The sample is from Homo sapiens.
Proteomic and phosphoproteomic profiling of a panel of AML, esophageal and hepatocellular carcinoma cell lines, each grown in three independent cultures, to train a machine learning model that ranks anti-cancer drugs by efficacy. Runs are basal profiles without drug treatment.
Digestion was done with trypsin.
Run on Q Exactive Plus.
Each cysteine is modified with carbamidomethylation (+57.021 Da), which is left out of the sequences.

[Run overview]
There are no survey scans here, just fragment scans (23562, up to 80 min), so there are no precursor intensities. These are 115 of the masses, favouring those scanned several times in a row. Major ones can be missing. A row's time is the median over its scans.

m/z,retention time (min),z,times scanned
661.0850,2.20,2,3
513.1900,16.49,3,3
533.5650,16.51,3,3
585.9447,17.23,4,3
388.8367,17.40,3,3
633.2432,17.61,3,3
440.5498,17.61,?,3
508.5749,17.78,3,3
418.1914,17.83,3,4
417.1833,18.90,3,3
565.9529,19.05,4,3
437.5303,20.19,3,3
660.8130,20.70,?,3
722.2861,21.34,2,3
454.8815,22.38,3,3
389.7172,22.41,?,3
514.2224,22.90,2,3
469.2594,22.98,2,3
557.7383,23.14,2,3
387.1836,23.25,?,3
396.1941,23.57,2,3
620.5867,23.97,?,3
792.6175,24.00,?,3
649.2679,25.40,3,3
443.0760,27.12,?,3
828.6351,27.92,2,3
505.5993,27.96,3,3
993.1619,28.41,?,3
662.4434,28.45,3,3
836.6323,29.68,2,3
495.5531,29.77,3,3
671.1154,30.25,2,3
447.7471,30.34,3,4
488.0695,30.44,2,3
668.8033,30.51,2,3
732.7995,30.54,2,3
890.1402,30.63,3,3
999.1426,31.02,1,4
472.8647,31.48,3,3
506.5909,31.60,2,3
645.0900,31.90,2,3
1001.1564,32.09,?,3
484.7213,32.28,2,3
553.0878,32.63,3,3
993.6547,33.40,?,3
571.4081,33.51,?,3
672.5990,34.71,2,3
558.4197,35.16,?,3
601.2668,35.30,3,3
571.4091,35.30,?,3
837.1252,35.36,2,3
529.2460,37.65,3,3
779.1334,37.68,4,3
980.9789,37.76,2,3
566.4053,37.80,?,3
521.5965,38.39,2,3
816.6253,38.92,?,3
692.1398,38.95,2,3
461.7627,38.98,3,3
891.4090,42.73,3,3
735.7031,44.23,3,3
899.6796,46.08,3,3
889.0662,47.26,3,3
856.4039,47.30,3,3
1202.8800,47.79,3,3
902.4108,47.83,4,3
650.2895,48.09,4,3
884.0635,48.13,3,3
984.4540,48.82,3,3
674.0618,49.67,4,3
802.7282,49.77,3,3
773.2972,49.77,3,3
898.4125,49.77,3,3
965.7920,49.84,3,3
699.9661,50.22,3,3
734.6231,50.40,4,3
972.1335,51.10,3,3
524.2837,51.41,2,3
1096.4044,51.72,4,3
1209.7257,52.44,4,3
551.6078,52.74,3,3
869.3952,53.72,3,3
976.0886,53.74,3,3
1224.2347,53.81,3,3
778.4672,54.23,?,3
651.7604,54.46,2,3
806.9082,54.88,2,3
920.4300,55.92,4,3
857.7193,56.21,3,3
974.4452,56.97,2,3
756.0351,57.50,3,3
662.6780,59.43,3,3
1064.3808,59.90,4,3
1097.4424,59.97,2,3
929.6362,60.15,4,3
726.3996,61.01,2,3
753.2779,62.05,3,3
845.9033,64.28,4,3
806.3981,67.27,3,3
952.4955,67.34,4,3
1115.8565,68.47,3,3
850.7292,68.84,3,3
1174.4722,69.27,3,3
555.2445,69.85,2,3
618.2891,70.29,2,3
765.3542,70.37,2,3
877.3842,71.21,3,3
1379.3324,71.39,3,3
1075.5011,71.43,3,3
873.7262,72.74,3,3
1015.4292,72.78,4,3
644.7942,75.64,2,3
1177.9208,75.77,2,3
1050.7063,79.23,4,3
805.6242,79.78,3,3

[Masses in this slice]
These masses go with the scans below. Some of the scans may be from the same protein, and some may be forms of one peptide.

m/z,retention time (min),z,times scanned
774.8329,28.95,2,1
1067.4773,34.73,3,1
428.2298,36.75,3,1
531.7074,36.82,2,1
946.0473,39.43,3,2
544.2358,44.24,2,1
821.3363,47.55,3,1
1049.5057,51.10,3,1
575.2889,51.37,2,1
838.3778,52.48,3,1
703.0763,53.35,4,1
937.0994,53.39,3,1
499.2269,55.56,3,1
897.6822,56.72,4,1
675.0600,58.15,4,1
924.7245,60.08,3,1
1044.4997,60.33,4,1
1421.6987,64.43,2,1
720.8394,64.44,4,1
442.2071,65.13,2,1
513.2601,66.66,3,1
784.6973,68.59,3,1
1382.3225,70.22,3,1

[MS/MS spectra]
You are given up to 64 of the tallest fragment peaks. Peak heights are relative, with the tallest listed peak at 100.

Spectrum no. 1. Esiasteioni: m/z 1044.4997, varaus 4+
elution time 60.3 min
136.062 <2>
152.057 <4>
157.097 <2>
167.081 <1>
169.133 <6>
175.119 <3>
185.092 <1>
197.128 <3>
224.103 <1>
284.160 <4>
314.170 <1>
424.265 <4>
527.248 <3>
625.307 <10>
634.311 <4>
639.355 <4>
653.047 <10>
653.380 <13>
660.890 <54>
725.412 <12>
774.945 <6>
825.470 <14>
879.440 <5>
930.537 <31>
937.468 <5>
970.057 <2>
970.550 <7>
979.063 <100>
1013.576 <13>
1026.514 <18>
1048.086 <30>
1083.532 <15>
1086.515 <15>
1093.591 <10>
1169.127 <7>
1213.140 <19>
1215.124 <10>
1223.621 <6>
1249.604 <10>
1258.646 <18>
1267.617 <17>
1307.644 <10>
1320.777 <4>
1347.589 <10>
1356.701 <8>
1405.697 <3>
Peak assignments: 175.119 = y(1); 1320.777 = y(12); 660.890 = y(12)(2+); 725.412 = y(13)(2+); 774.945 = y(14)(2+); 825.470 = y(15)(2+); 930.537 = y(17)(2+); 979.063 = y(18)(2+); 653.047 = y(18)(3+); 1307.644 = y(24)(2+); 1405.697 = y(26)(2+); 937.468 = y(26)(3+); 424.265 = b(4); 639.355 = b(6); 970.057 = y(18)-18(2+); 970.550 = y(18)-17(2+); 1013.576 = y(19)-98(2+); 1093.591 = y(20)-98(2+); 1215.124 = y(23)-98(2+); 1258.646 = y(24)-98(2+); 1356.701 = y(26)-98(2+); 879.440 = b(9)-98; 1026.514 = b(10)-98; 1083.532 = b(11)-98; 1267.617 = b(13)-98; 1347.589 = b(13)-18; 634.311 = b(13)-98(2+); 157.097 = int PS-28; 167.081 = int PS-18; 169.133 = int PV-28; 185.092 = int PS; 197.128 = int PV; 284.160 = int SPV; 527.248 = int PVSGGE; 653.380 = y(18)(3+) M+1
Rank 1: RGPLSQNGS[Phospho]FGPSPVSGGECS[Phospho]PPLTVEPPVRPLSATLNR
Confidence in the match: 80%
Competing matches: RGPLS[Phospho]QNGSFGPSPVSGGECS[Phospho]PPLTVEPPVRPLSATLNR - 5%
The fragments leave the site open.

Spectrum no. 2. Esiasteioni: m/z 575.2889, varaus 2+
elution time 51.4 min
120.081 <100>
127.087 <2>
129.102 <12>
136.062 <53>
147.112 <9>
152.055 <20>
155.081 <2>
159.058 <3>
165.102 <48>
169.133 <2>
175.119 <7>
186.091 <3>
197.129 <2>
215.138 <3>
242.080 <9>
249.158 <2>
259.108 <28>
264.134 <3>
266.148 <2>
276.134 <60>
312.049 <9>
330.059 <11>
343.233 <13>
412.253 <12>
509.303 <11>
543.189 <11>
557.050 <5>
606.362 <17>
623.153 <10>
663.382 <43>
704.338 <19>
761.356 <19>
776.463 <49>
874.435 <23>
Peak assignments: 147.112 = y(1); 343.233 = y(3); 704.338 = y(6); 761.356 = y(7); 874.435 = y(8); 276.134 = b(2); 129.102 = y(1)-18; 412.253 = y(4)-98; 509.303 = y(5)-98; 606.362 = y(6)-98; 663.382 = y(7)-98; 776.463 = y(8)-98; 259.108 = b(2)-17; 127.087 = int GP-28; 155.081 = int GP; 169.133 = int PV-28; 197.129 = int PV; 120.081 = imm. F
Rank 1: FQLGPPS[Phospho]PVK
Confidence in the match: 99%
Competing matches: none close

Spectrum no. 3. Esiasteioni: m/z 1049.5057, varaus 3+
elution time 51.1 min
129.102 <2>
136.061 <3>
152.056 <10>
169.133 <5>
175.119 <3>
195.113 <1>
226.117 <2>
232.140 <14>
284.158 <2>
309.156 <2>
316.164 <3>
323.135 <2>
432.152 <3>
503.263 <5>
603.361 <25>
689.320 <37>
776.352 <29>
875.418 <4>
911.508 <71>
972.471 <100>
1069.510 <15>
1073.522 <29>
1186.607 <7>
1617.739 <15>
Peak assignments: 175.119 = y(1); 232.140 = y(2); 689.320 = y(7); 776.352 = y(8); 875.418 = y(9); 972.471 = y(10); 1073.522 = y(11); 1186.607 = y(12); 1617.739 = y(16); 1069.510 = y(21)(2+); 603.361 = b(5); 316.164 = b(3)-18; 911.508 = b(8)-98; 195.113 = int PP; 226.117 = int PQ; 284.158 = int PVS; 432.152 = int PSSC
Rank 1: FSVIRPQT[Phospho]PPPQTPSSCLTPVSPGTSDGR
Confidence in the match: 80%
Competing matches: FS[Phospho]VIRPQTPPPQTPSSCLTPVSPGTSDGR - 5%
The fragments leave the site open.

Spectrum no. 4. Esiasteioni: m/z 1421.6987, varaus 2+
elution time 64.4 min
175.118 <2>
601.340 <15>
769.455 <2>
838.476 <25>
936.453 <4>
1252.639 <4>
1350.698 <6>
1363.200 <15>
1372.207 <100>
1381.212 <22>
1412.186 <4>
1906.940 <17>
Peak assignments: 175.118 = y(1); 601.340 = y(5); 1252.639 = y(11); 1906.940 = y(19); 769.455 = b(7); 936.453 = b(8); 838.476 = b(8)-98
Rank 1: [Acetyl]-ALVTVSRS[Phospho]PPGSGASTPVGPWDQAVQR
Confidence in the match: 60%
Competing matches: none close

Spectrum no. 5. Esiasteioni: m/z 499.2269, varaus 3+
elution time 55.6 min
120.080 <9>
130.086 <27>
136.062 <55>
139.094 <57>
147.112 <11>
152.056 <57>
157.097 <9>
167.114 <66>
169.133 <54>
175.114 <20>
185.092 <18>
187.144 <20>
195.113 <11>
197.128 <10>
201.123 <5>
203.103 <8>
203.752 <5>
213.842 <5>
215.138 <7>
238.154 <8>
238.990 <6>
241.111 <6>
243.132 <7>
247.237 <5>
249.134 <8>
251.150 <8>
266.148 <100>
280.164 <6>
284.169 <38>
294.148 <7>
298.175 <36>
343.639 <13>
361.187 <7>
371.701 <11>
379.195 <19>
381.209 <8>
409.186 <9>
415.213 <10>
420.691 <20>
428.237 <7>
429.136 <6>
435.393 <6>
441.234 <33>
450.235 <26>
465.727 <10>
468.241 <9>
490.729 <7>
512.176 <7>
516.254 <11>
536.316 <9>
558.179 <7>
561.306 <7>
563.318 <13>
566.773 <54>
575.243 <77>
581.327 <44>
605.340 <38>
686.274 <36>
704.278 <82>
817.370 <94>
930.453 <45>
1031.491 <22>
Peak assignments: 147.112 = y(1); 284.169 = y(2); 415.213 = y(3); 575.243 = y(4); 704.278 = y(5); 817.370 = y(6); 409.186 = y(6)(2+); 930.453 = y(7); 465.727 = y(7)(2+); 1031.491 = y(8); 516.254 = y(8)(2+); 566.773 = y(9)(2+); 130.086 = y(1)-17; 686.274 = y(5)-18; 343.639 = y(5)-18(2+); 266.148 = b(3)-98; 468.241 = b(5)-98; 581.327 = b(6)-98; 169.133 = int PV-28; 185.092 = int TT-18; 187.144 = int TL-28; 197.128 = int PV; 201.123 = int VT; 203.103 = int TT; 215.138 = int TL; 243.132 = int LE; 280.164 = int PVT-18; 298.175 = int PVT; 429.136 = int CMH; 558.179 = int ECMH
Rank 1: S[Phospho]PVTTLLECMHK
Confidence in the match: 99%
Competing matches: none close

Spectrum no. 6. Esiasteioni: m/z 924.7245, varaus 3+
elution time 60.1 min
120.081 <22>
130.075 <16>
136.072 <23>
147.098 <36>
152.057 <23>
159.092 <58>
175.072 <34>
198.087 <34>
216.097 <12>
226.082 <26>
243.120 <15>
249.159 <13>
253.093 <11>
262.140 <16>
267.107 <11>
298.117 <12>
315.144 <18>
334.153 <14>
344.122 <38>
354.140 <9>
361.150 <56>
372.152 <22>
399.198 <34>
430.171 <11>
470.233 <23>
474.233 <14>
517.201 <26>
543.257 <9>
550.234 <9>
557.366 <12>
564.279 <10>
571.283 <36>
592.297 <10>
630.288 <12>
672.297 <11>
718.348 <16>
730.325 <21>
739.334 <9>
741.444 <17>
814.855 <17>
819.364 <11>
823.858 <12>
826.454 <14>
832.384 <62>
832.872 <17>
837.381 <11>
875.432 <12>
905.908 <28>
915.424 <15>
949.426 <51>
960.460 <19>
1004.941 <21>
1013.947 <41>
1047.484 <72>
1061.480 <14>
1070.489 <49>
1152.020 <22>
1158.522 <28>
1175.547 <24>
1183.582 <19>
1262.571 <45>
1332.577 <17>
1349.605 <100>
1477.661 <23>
Peak assignments: 262.140 = y(2); 399.198 = y(3); 470.233 = y(4); 571.283 = y(5); 718.348 = y(6); 832.384 = y(7); 960.460 = y(8); 1047.484 = y(9); 1175.547 = y(10); 1262.571 = y(11); 1349.605 = y(12); 1477.661 = y(13); 739.334 = y(13)(2+); 905.908 = y(15)(2+); 949.426 = y(16)(2+); 1013.947 = y(17)(2+); 1070.489 = y(18)(2+); 1152.020 = y(19)(2+); 175.072 = b(2); 1158.522 = y(10)-17; 1332.577 = y(12)-17; 730.325 = y(13)-18(2+); 823.858 = y(14)-17(2+); 1004.941 = y(17)-18(2+); 1061.480 = y(18)-18(2+); 372.152 = b(4)-98; 198.087 = int QS-18; 216.097 = int QS; 253.093 = int HD; 315.144 = int WQ; 334.153 = int FW; 120.081 = imm. F; 159.092 = imm. W
Rank 1: SSS[Phospho]QYIESFWQSSQSQNFTAHDK
Confidence in the match: 75%
Competing matches: SS[Phospho]SQYIESFWQSSQSQNFTAHDK - 15%; S[Phospho]SSQYIESFWQSSQSQNFTAHDK - 5%
The fragments leave the site open.

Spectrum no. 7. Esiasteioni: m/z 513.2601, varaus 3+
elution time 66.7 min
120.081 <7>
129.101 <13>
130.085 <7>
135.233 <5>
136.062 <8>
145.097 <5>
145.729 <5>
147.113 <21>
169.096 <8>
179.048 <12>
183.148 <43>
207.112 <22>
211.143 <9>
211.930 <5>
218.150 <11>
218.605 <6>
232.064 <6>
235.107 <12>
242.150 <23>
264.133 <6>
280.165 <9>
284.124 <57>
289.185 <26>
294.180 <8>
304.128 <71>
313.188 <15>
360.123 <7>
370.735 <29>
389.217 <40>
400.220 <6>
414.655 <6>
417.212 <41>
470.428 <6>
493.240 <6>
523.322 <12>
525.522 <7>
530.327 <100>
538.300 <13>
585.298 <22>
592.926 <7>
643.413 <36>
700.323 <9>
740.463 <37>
Peak assignments: 147.113 = y(1); 218.150 = y(2); 289.185 = y(3); 145.097 = y(3)(2+); 530.327 = y(5); 643.413 = y(6); 740.463 = y(7); 370.735 = y(7)(2+); 235.107 = b(2); 129.101 = y(1)-18; 130.085 = y(1)-17; 400.220 = y(4)-17; 304.128 = b(3)-98; 417.212 = b(4)-98; 585.298 = b(6)-98; 700.323 = b(7)-98; 207.112 = a(2); 169.096 = int PA; 183.148 = int LP-28; 211.143 = int LP; 242.150 = int LQ; 284.124 = int PAD; 313.188 = int LQA; 523.322 = int PILQA; 120.081 = imm. F
Rank 1: SFS[Phospho]LPADPILQAAK
Confidence in the match: 95%
Competing matches: none close

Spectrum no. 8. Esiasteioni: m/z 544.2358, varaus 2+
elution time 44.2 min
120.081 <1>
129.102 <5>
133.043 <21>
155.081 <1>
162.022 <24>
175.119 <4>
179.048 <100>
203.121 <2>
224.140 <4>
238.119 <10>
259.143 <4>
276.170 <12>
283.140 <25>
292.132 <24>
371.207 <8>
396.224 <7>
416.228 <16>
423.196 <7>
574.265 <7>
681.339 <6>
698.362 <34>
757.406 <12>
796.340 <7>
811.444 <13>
Peak assignments: 179.048 = y(1); 292.132 = y(2); 574.265 = y(5); 276.170 = b(2); 796.340 = b(7); 259.143 = b(2)-17; 416.228 = b(4)-98; 698.362 = b(7)-98; 811.444 = b(8)-98; 155.081 = int PG; 283.140 = int PGQ; 396.224 = int PGQL; 120.081 = imm. F; 133.043 = imm. C(cam)
Rank 1: KFS[Phospho]APGQLC
Confidence in the match: 99%
Competing matches: none close

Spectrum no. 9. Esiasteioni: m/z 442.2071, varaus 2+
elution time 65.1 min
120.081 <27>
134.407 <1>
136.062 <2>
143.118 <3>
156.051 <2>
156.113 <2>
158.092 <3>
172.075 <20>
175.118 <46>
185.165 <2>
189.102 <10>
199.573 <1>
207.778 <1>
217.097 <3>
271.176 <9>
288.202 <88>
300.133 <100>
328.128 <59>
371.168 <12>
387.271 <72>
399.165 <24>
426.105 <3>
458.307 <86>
Peak assignments: 175.118 = y(1); 288.202 = y(2); 387.271 = y(3); 458.307 = y(4); 426.105 = b(3); 158.092 = y(1)-17; 271.176 = y(2)-17; 328.128 = b(3)-98; 399.165 = b(4)-98; 120.081 = imm. F
Rank 1: [Gln->pyro-Glu]-QS[Phospho]FAVLR
Confidence in the match: 99%
Competing matches: none close

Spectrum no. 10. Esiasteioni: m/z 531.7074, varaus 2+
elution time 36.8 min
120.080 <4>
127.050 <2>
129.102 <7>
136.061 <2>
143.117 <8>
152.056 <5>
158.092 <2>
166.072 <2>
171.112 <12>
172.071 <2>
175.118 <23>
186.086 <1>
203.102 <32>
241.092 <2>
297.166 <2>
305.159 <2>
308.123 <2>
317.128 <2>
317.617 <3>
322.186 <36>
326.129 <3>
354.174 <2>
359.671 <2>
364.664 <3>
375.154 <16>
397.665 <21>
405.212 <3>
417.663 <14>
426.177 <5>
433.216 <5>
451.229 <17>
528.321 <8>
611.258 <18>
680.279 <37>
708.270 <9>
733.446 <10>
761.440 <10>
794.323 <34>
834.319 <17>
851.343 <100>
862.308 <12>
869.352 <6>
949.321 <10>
Peak assignments: 175.118 = y(1); 322.186 = y(2); 451.229 = y(3); 611.258 = y(4); 949.321 = y(7); 171.112 = b(2); 158.092 = y(1)-17; 305.159 = y(2)-17; 433.216 = y(3)-18; 680.279 = y(5)-98; 794.323 = y(6)-98; 397.665 = y(6)-98(2+); 851.343 = y(7)-98; 426.177 = y(7)-98(2+); 354.174 = b(4)-98; 143.117 = a(2); 172.071 = int GN; 120.080 = imm. F
Rank 1: LGNS[Phospho]CEFR
Confidence in the match: 99%
Competing matches: none close

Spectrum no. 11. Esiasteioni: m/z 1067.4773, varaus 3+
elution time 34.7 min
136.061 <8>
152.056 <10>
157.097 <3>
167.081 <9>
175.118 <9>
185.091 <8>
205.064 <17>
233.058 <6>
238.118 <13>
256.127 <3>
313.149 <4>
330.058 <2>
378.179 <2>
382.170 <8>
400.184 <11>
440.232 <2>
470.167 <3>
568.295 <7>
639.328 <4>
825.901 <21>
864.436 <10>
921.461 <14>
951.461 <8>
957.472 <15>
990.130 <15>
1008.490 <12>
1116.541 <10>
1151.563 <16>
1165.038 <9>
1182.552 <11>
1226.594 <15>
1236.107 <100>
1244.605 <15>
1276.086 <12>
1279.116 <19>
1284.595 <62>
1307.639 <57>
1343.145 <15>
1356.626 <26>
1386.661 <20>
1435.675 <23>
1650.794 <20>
Peak assignments: 175.118 = y(1); 440.232 = y(3); 568.295 = y(4); 639.328 = y(5); 864.436 = y(7); 921.461 = y(8); 1008.490 = y(9); 1182.552 = y(11); 1650.794 = y(17); 825.901 = y(17)(2+); 1116.541 = y(23)-98(2+); 1236.107 = y(26)-98(2+); 1276.086 = y(26)-18(2+); 1435.675 = y(31)-98(2+); 238.118 = int APS-18; 256.127 = int APS; 313.149 = int PSAG; 400.184 = int PSAGS
Rank 1: CAPSAGSPAAAVGRES[Phospho]PGAAATSSSGPQAQQHR picked at isotope +1
Confidence in the match: 90%
Competing matches: none close

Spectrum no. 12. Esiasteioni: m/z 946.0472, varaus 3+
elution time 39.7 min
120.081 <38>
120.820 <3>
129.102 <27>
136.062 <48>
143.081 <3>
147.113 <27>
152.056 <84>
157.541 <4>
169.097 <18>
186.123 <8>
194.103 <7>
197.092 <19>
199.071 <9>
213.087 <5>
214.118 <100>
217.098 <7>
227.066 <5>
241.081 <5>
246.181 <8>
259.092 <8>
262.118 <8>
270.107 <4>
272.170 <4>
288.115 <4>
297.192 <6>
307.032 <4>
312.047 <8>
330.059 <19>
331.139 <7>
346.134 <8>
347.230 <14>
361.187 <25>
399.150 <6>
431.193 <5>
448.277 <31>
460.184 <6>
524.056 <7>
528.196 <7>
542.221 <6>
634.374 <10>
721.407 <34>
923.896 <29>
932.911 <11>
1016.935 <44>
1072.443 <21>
Peak assignments: 147.113 = y(1); 246.181 = y(2); 347.230 = y(3); 448.277 = y(4); 634.374 = y(6); 721.407 = y(7); 214.118 = b(2); 361.187 = b(3); 129.102 = y(1)-18; 923.896 = y(17)-98(2+); 1016.935 = y(19)-98(2+); 197.092 = b(2)-17; 431.193 = b(4)-17; 186.123 = a(2); 241.081 = int EE-18; 259.092 = int EE; 262.118 = int NF; 120.081 = imm. F
Rank 1: VNFSEEGETEEDDQDS[Phospho]SHSSVTTVK
Confidence in the match: 50%
Competing matches: VNFSEEGETEEDDQDSS[Phospho]HSSVTTVK - 30%; VNFSEEGET[Phospho]EEDDQDSSHSSVTTVK - 10%
The fragments leave the site open.

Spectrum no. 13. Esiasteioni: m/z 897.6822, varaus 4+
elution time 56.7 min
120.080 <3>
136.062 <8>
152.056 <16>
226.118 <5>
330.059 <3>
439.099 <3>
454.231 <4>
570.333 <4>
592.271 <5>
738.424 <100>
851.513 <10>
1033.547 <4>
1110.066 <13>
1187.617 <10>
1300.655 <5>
Peak assignments: 570.333 = y(6); 738.424 = y(8); 851.513 = y(9); 1110.066 = y(22)(2+); 226.118 = int PQ; 454.231 = int PQLD
Rank 1: SS[Phospho]PQLDPLRKS[Phospho]PTM[Oxidation]EQAVQTASAHLPAPAAVGR
Confidence in the match: 35%
Competing matches: S[Phospho]S[Phospho]PQLDPLRKSPTM[Oxidation]EQAVQTASAHLPAPAAVGR - 10%; S[Phospho]SPQLDPLRKS[Phospho]PTM[Oxidation]EQAVQTASAHLPAPAAVGR - 10%
The fragments leave the site open.

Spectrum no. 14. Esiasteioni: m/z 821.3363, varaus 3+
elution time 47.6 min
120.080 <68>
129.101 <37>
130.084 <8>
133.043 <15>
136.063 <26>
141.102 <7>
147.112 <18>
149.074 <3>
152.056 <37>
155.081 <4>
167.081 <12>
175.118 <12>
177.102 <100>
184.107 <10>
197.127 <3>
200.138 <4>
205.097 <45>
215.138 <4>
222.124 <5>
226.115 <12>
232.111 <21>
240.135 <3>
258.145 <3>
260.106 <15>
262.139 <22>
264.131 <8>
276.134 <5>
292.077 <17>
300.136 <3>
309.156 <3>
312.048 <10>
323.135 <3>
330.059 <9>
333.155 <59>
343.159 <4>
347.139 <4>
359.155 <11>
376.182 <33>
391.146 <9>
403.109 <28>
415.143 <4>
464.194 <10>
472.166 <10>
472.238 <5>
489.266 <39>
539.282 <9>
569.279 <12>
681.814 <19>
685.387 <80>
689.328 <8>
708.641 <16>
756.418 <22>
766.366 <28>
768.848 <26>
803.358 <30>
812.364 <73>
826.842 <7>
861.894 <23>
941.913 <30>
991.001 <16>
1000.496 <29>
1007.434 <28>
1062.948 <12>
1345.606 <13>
Peak assignments: 147.112 = y(1); 262.139 = y(2); 376.182 = y(3); 489.266 = y(4); 685.387 = y(6); 756.418 = y(7); 1000.496 = y(9); 569.279 = y(10)(2+); 826.842 = y(15)(2+); 205.097 = b(2); 333.155 = b(3); 464.194 = b(4); 129.101 = y(1)-18; 130.084 = y(1)-17; 359.155 = y(3)-17; 472.238 = y(4)-17; 177.102 = a(2); 197.127 = int PV; 232.111 = int QM-28; 260.106 = int QM; 276.134 = int FQ; 292.077 = int MC; 343.159 = int LND; 347.139 = int CVS; 391.146 = int MCV; 539.282 = int PVLND; 120.080 = imm. F; 133.043 = imm. C(cam)
Rank 1: GFQMCVSSSSS[Phospho]SHDEAPVLNDK
Confidence in the match: 25%
Competing matches: GFQMCVSSSS[Phospho]SSHDEAPVLNDK - 20%; GFQMCVSSS[Phospho]SSSHDEAPVLNDK - 20%; GFQMCVSSSSSS[Phospho]HDEAPVLNDK - 15%
The fragments leave the site open.

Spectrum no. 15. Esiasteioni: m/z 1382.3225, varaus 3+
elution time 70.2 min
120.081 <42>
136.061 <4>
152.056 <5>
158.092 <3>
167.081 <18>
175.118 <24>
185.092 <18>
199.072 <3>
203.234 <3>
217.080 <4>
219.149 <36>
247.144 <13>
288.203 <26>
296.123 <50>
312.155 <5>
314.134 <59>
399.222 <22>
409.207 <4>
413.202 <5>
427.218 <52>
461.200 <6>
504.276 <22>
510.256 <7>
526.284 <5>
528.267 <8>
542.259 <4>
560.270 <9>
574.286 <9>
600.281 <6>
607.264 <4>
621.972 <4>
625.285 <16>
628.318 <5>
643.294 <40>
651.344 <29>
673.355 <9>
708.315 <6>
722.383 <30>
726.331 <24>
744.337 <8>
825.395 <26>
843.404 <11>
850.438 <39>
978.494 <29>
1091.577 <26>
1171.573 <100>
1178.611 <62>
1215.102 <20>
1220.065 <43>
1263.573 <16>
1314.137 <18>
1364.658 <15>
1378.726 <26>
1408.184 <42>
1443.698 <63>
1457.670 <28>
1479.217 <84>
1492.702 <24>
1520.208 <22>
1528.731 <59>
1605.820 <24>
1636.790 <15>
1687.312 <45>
Peak assignments: 175.118 = y(1); 288.203 = y(2); 504.276 = y(4); 651.344 = y(5); 722.383 = y(6); 850.438 = y(7); 978.494 = y(8); 1091.577 = y(9); 1178.611 = y(10); 1378.726 = y(12); 1457.670 = y(27)(2+); 247.144 = b(2); 560.270 = b(5); 673.355 = b(6); 158.092 = y(1)-17; 1605.820 = y(15)-98; 843.404 = y(15)-18(2+); 1171.573 = y(22)-98(2+); 1215.102 = y(23)-98(2+); 1520.208 = y(29)-17(2+); 542.259 = b(5)-18; 219.149 = a(2); 167.081 = int PS-18; 185.092 = int PS; 199.072 = int SE-18; 217.080 = int SE; 296.123 = int PSE-18; 314.134 = int PSE; 427.218 = int PSEI; 461.200 = int FPSE; 528.267 = int PSEIT; 600.281 = int PGMNLS; 643.294 = int PSEITD; 120.081 = imm. F
Rank 1: VFPSEITDTVAASTAQSPGMNLSHSAS[Phospho]SLSLQQAFSELR
Confidence in the match: 65%
Competing matches: VFPSEITDTVAASTAQSPGMNLSHS[Phospho]ASSLSLQQAFSELR - 25%
The fragments leave the site open.

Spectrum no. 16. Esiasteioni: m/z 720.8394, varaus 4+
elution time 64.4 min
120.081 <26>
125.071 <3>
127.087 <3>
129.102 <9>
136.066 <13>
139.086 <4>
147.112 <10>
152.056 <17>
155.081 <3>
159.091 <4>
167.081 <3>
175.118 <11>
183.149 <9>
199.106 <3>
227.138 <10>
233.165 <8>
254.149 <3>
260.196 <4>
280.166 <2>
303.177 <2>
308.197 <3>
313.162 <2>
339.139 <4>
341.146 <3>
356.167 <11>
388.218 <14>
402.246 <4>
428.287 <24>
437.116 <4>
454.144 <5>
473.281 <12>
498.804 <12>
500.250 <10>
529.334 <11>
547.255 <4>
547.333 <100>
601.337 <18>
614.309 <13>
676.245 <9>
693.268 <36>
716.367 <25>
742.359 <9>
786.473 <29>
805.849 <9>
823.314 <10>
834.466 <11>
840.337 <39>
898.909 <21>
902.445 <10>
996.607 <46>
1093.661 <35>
Peak assignments: 175.118 = y(1); 303.177 = y(2); 402.246 = y(3); 473.281 = y(4); 601.337 = y(5); 716.367 = y(6); 902.445 = y(7); 500.250 = y(8)(2+); 805.849 = b(16)-18(2+); 159.091 = imm. W
Rank 1: ALVT[Phospho]VSRS[Phospho]PPGSGASTPVGPWDQAVQR
Confidence in the match: 20%
Competing matches: ALVTVSRS[Phospho]PPGSGAST[Phospho]PVGPWDQAVQR - 15%; ALVTVS[Phospho]RS[Phospho]PPGSGASTPVGPWDQAVQR - 10%; ALVTVSRS[Phospho]PPGSGAS[Phospho]TPVGPWDQAVQR - 10%
The fragments leave the site open.

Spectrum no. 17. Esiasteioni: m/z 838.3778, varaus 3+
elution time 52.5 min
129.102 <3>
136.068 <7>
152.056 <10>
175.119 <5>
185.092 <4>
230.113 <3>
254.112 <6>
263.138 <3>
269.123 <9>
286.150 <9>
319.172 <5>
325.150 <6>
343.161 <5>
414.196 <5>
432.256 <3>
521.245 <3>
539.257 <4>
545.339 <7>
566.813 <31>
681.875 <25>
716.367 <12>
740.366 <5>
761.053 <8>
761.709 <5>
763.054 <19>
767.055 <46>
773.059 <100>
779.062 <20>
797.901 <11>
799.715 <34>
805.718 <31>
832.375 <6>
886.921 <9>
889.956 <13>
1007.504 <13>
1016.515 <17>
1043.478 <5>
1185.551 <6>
Peak assignments: 175.119 = y(1); 319.172 = y(3); 432.256 = y(4); 545.339 = y(5); 286.150 = b(2); 566.813 = y(10)-98(2+); 716.367 = y(13)-98(2+); 797.901 = y(14)-98(2+); 889.956 = y(16)-98(2+); 269.123 = b(2)-17; 539.257 = b(5)-98; 1185.551 = b(11)-98; 805.718 = p-98(3+); 832.375 = p-18(3+)
Rank 1: ERPSS[Phospho]AIYPSDSFRQS[Phospho]LLGSR
Confidence in the match: 35%
Competing matches: ERPSS[Phospho]AIYPSDS[Phospho]FRQSLLGSR - 30%; ERPS[Phospho]SAIYPSDSFRQS[Phospho]LLGSR - 10%; ERPS[Phospho]SAIYPSDS[Phospho]FRQSLLGSR - 10%
The fragments leave the site open.

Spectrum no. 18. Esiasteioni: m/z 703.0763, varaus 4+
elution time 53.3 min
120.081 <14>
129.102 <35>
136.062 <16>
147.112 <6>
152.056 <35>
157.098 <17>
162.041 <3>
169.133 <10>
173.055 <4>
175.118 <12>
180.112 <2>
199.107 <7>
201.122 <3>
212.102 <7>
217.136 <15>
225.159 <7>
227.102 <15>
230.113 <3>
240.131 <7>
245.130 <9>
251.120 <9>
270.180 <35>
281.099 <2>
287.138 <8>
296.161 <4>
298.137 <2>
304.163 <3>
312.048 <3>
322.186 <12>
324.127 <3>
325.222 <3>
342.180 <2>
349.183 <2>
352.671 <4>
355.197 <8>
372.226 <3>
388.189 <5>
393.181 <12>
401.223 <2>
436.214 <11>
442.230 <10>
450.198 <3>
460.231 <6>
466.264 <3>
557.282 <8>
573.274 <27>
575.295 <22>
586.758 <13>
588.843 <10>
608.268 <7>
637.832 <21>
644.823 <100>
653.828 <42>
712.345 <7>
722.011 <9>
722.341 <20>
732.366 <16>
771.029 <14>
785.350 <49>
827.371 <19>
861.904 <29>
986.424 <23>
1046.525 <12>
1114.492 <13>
Peak assignments: 175.118 = y(1); 349.183 = y(3); 436.214 = y(4); 573.274 = y(5); 287.138 = y(5)(2+); 785.350 = y(7); 393.181 = y(7)(2+); 450.198 = y(8)(2+); 986.424 = y(9); 1114.492 = y(10); 608.268 = y(11)(2+); 722.341 = y(13)(2+); 157.098 = b(2); 270.180 = b(3); 401.223 = b(4); 861.904 = y(16)-98(2+); 129.102 = a(2); 355.197 = int PEK; 442.230 = int PEKS; 120.081 = imm. F
Rank 1: GVLMFPEKSPS[Phospho]IDLTQSNPDHSSSR
Confidence in the match: 70%
Competing matches: GVLMFPEKS[Phospho]PSIDLTQSNPDHSSSR - 25%
The fragments leave the site open.

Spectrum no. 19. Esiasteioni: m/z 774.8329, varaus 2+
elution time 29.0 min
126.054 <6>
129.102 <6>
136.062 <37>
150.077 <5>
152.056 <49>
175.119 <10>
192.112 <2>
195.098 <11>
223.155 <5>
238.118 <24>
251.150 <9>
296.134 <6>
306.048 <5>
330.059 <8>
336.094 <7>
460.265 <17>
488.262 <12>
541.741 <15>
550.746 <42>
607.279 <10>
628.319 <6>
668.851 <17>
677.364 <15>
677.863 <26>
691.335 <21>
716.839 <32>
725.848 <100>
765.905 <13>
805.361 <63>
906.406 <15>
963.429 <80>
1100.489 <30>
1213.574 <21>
Peak assignments: 175.119 = y(1); 805.361 = y(8); 906.406 = y(9); 963.429 = y(10); 1100.489 = y(11); 550.746 = y(11)(2+); 1213.574 = y(12); 691.335 = y(14)(2+); 336.094 = b(3); 541.741 = y(11)-18(2+); 238.118 = b(3)-98; 488.262 = b(5)-98; 725.848 = p-98(2+); 223.155 = int LH-28; 251.150 = int LH; 296.134 = int HGT
Rank 1: S[Phospho]PALHGTPTAGCGSR
Confidence in the match: 99%
Competing matches: none close

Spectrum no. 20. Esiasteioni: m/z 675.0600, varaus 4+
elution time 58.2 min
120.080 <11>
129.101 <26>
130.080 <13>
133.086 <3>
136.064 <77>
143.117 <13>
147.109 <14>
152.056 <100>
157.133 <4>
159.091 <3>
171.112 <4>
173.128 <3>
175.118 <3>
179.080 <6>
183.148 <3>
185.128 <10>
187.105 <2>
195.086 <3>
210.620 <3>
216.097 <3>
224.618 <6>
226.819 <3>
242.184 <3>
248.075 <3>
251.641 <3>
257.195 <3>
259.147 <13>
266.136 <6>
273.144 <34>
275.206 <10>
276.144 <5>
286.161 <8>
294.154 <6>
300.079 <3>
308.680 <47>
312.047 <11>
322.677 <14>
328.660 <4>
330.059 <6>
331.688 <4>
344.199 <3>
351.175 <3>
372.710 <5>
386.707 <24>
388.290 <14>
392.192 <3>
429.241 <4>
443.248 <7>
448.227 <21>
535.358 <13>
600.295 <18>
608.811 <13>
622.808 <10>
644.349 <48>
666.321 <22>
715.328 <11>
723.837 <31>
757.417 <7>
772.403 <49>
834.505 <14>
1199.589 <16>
Peak assignments: none made
Rank 1: unknown

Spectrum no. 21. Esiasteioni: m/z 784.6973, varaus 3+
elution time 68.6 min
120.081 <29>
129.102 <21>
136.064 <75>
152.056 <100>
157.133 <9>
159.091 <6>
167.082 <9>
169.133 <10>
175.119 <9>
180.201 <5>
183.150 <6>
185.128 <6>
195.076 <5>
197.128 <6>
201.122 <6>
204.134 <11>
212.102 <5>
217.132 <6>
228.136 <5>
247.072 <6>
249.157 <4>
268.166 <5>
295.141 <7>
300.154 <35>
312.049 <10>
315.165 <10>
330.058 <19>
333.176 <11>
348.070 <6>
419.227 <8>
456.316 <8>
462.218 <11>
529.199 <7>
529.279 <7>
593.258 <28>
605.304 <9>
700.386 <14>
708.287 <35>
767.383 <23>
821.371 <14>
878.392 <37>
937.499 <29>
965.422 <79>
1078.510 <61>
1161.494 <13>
Peak assignments: 204.134 = y(2); 333.176 = y(3); 462.218 = y(4); 593.258 = y(5); 708.287 = y(6); 821.371 = y(7); 878.392 = y(8); 965.422 = y(9); 1078.510 = y(10); 185.128 = b(2); 300.154 = b(3); 1161.494 = b(10); 129.102 = y(1)-18; 315.165 = y(3)-18; 157.133 = a(2); 201.122 = int LS; 247.072 = int DM; 120.081 = imm. F; 159.091 = imm. W
Rank 1: LADFWGNNNEILSGLDMEEGK
Confidence in the match: 99%
Competing matches: none close

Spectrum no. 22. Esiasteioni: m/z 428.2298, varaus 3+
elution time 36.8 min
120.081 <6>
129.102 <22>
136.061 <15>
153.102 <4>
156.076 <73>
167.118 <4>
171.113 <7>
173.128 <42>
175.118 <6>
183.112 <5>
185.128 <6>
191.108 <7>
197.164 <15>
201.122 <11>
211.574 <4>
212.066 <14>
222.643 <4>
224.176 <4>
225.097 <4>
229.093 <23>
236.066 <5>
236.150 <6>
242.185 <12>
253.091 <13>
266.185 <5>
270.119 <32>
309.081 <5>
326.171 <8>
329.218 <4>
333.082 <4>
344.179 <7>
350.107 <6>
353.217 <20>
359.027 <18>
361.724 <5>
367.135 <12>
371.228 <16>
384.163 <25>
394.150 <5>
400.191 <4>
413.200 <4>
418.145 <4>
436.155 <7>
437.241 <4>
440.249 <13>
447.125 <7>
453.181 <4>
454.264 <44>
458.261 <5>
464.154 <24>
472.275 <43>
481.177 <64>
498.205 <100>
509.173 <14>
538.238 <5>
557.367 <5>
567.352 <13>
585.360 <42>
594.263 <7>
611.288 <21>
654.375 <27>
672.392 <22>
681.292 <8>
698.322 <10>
Peak assignments: 156.076 = y(1); 270.119 = y(2); 384.163 = y(3); 498.205 = y(4); 611.288 = y(5); 698.322 = y(6); 242.185 = b(2); 371.228 = b(3); 472.275 = b(4); 585.360 = b(5); 672.392 = b(6); 253.091 = y(2)-17; 367.135 = y(3)-17; 481.177 = y(4)-17; 594.263 = y(5)-17; 681.292 = y(6)-17; 224.176 = b(2)-18; 353.217 = b(3)-18; 454.264 = b(4)-18; 567.352 = b(5)-18; 654.375 = b(6)-18; 557.367 = a(5); 173.128 = int LS-28; 183.112 = int LS-18; 201.122 = int LS; 229.093 = int NN; 326.171 = int LET-18; 344.179 = int LET
Rank 1: KLETLSLNNNH
Confidence in the match: 99%
Competing matches: none close

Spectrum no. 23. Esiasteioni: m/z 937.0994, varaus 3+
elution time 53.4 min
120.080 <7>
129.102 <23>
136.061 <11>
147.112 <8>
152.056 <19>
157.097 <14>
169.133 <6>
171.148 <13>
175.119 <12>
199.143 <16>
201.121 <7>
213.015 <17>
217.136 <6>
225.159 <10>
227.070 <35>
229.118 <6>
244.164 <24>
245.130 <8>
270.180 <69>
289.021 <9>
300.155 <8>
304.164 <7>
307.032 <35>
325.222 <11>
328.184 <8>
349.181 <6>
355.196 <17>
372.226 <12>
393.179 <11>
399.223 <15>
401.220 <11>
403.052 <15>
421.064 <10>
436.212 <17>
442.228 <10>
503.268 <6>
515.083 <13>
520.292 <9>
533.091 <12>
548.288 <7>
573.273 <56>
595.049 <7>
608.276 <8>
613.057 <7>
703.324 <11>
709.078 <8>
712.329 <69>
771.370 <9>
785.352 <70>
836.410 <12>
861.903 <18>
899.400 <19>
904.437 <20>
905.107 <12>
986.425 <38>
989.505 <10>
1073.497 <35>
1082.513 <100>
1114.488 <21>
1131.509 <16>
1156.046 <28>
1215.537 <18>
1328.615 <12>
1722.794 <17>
Peak assignments: 175.119 = y(1); 349.181 = y(3); 436.212 = y(4); 573.273 = y(5); 785.352 = y(7); 393.179 = y(7)(2+); 899.400 = y(8); 986.425 = y(9); 1114.488 = y(10); 1215.537 = y(11); 608.276 = y(11)(2+); 1328.615 = y(12); 1131.509 = y(20)(2+); 157.097 = b(2); 270.180 = b(3); 401.220 = b(4); 548.288 = b(5); 989.505 = b(9); 1722.794 = y(16)-98; 861.903 = y(16)-98(2+); 1082.513 = y(20)-98(2+); 1156.046 = y(21)-98(2+); 129.102 = a(2); 520.292 = a(5); 904.437 = p-98(3+); 201.121 = int ID-28; 217.136 = int LM-28; 229.118 = int ID; 245.130 = int LM; 355.196 = int PEK; 442.228 = int PEKS; 120.080 = imm. F
Rank 1: GVLMFPEKSPS[Phospho]IDLTQSNPDHSSSR
Confidence in the match: 98%
Competing matches: none close

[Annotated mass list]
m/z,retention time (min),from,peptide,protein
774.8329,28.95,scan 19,S[Phospho]PALHGTPTAGCGSR,SLX4
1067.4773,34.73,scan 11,CAPSAGSPAAAVGRES[Phospho]PGAAATSSSGPQAQQHR picked at isotope +1,MEPCE
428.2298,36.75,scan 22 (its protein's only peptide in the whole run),KLETLSLNNNH,LRRC57 (rests on one peptide)
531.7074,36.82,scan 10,LGNS[Phospho]CEFR,ADAR
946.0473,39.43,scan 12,VNFSEEGETEEDDQDS[Phospho]SHSSVTTVK (site uncertain),TOR1AIP1
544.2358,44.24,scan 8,KFS[Phospho]APGQLC,WNK1
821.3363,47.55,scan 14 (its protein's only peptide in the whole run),GFQMCVSSSSS[Phospho]SHDEAPVLNDK (only a guess),"C16orf74, if the peptide is right (rests on one peptide)"
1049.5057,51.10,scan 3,FSVIRPQT[Phospho]PPPQTPSSCLTPVSPGTSDGR (site uncertain),SLX4
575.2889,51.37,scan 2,FQLGPPS[Phospho]PVK,PTTG1 (or a close relative)
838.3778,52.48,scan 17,ERPSS[Phospho]AIYPSDSFRQS[Phospho]LLGSR (site uncertain),ARHGEF2
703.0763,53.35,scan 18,GVLMFPEKSPS[Phospho]IDLTQSNPDHSSSR (site uncertain),SLX4
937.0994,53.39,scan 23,GVLMFPEKSPS[Phospho]IDLTQSNPDHSSSR,SLX4
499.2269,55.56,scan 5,S[Phospho]PVTTLLECMHK,ADAR
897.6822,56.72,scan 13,SS[Phospho]PQLDPLRKS[Phospho]PTM[Oxidation]EQAVQTASAHLPAPAAVGR (only a guess),"LSM14A, if the peptide is right"
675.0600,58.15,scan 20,unknown,-
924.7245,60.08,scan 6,SSS[Phospho]QYIESFWQSSQSQNFTAHDK (site uncertain),TOR1AIP1
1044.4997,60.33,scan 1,RGPLSQNGS[Phospho]FGPSPVSGGECS[Phospho]PPLTVEPPVRPLSATLNR (site uncertain),MIA3
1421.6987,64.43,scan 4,[Acetyl]-ALVTVSRS[Phospho]PPGSGASTPVGPWDQAVQR (uncertain),"SSH3, if the peptide is right"
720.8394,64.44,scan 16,ALVT[Phospho]VSRS[Phospho]PPGSGASTPVGPWDQAVQR (only a guess),"SSH3, if the peptide is right"
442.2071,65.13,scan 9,[Gln->pyro-Glu]-QS[Phospho]FAVLR,SSH3
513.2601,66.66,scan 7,SFS[Phospho]LPADPILQAAK,PPP1R3G
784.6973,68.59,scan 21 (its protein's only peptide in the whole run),LADFWGNNNEILSGLDMEEGK,TANGO2 (rests on one peptide)
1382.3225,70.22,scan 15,VFPSEITDTVAASTAQSPGMNLSHSAS[Phospho]SLSLQQAFSELR (site uncertain),WNK1

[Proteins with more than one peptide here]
- Scans 3, 18, 19 and 23: 3 peptides of Structure-specific endonuclease subunit SLX4 (SLX4, Q8IY92). These scans cover residues 584-598, 1113-1137 and 1308-1336 of its 1834 residues.
- Scans 5 and 10: 2 peptides of Double-stranded RNA-specific adenosine deaminase (ADAR, P55265). These scans cover residues 614-633 of its 1226 residues.
- Scans 6 and 12: 2 peptides of Torsin-1A-interacting protein 1 (TOR1AIP1, Q5JTV8). These scans cover residues 212-236 and 252-274 of its 583 residues.
- Scans 8 and 15: 2 peptides of Serine/threonine-protein kinase WNK1 (WNK1, Q9H4A3). These scans cover residues 1273-1311 and 2284-2292 of its 2382 residues.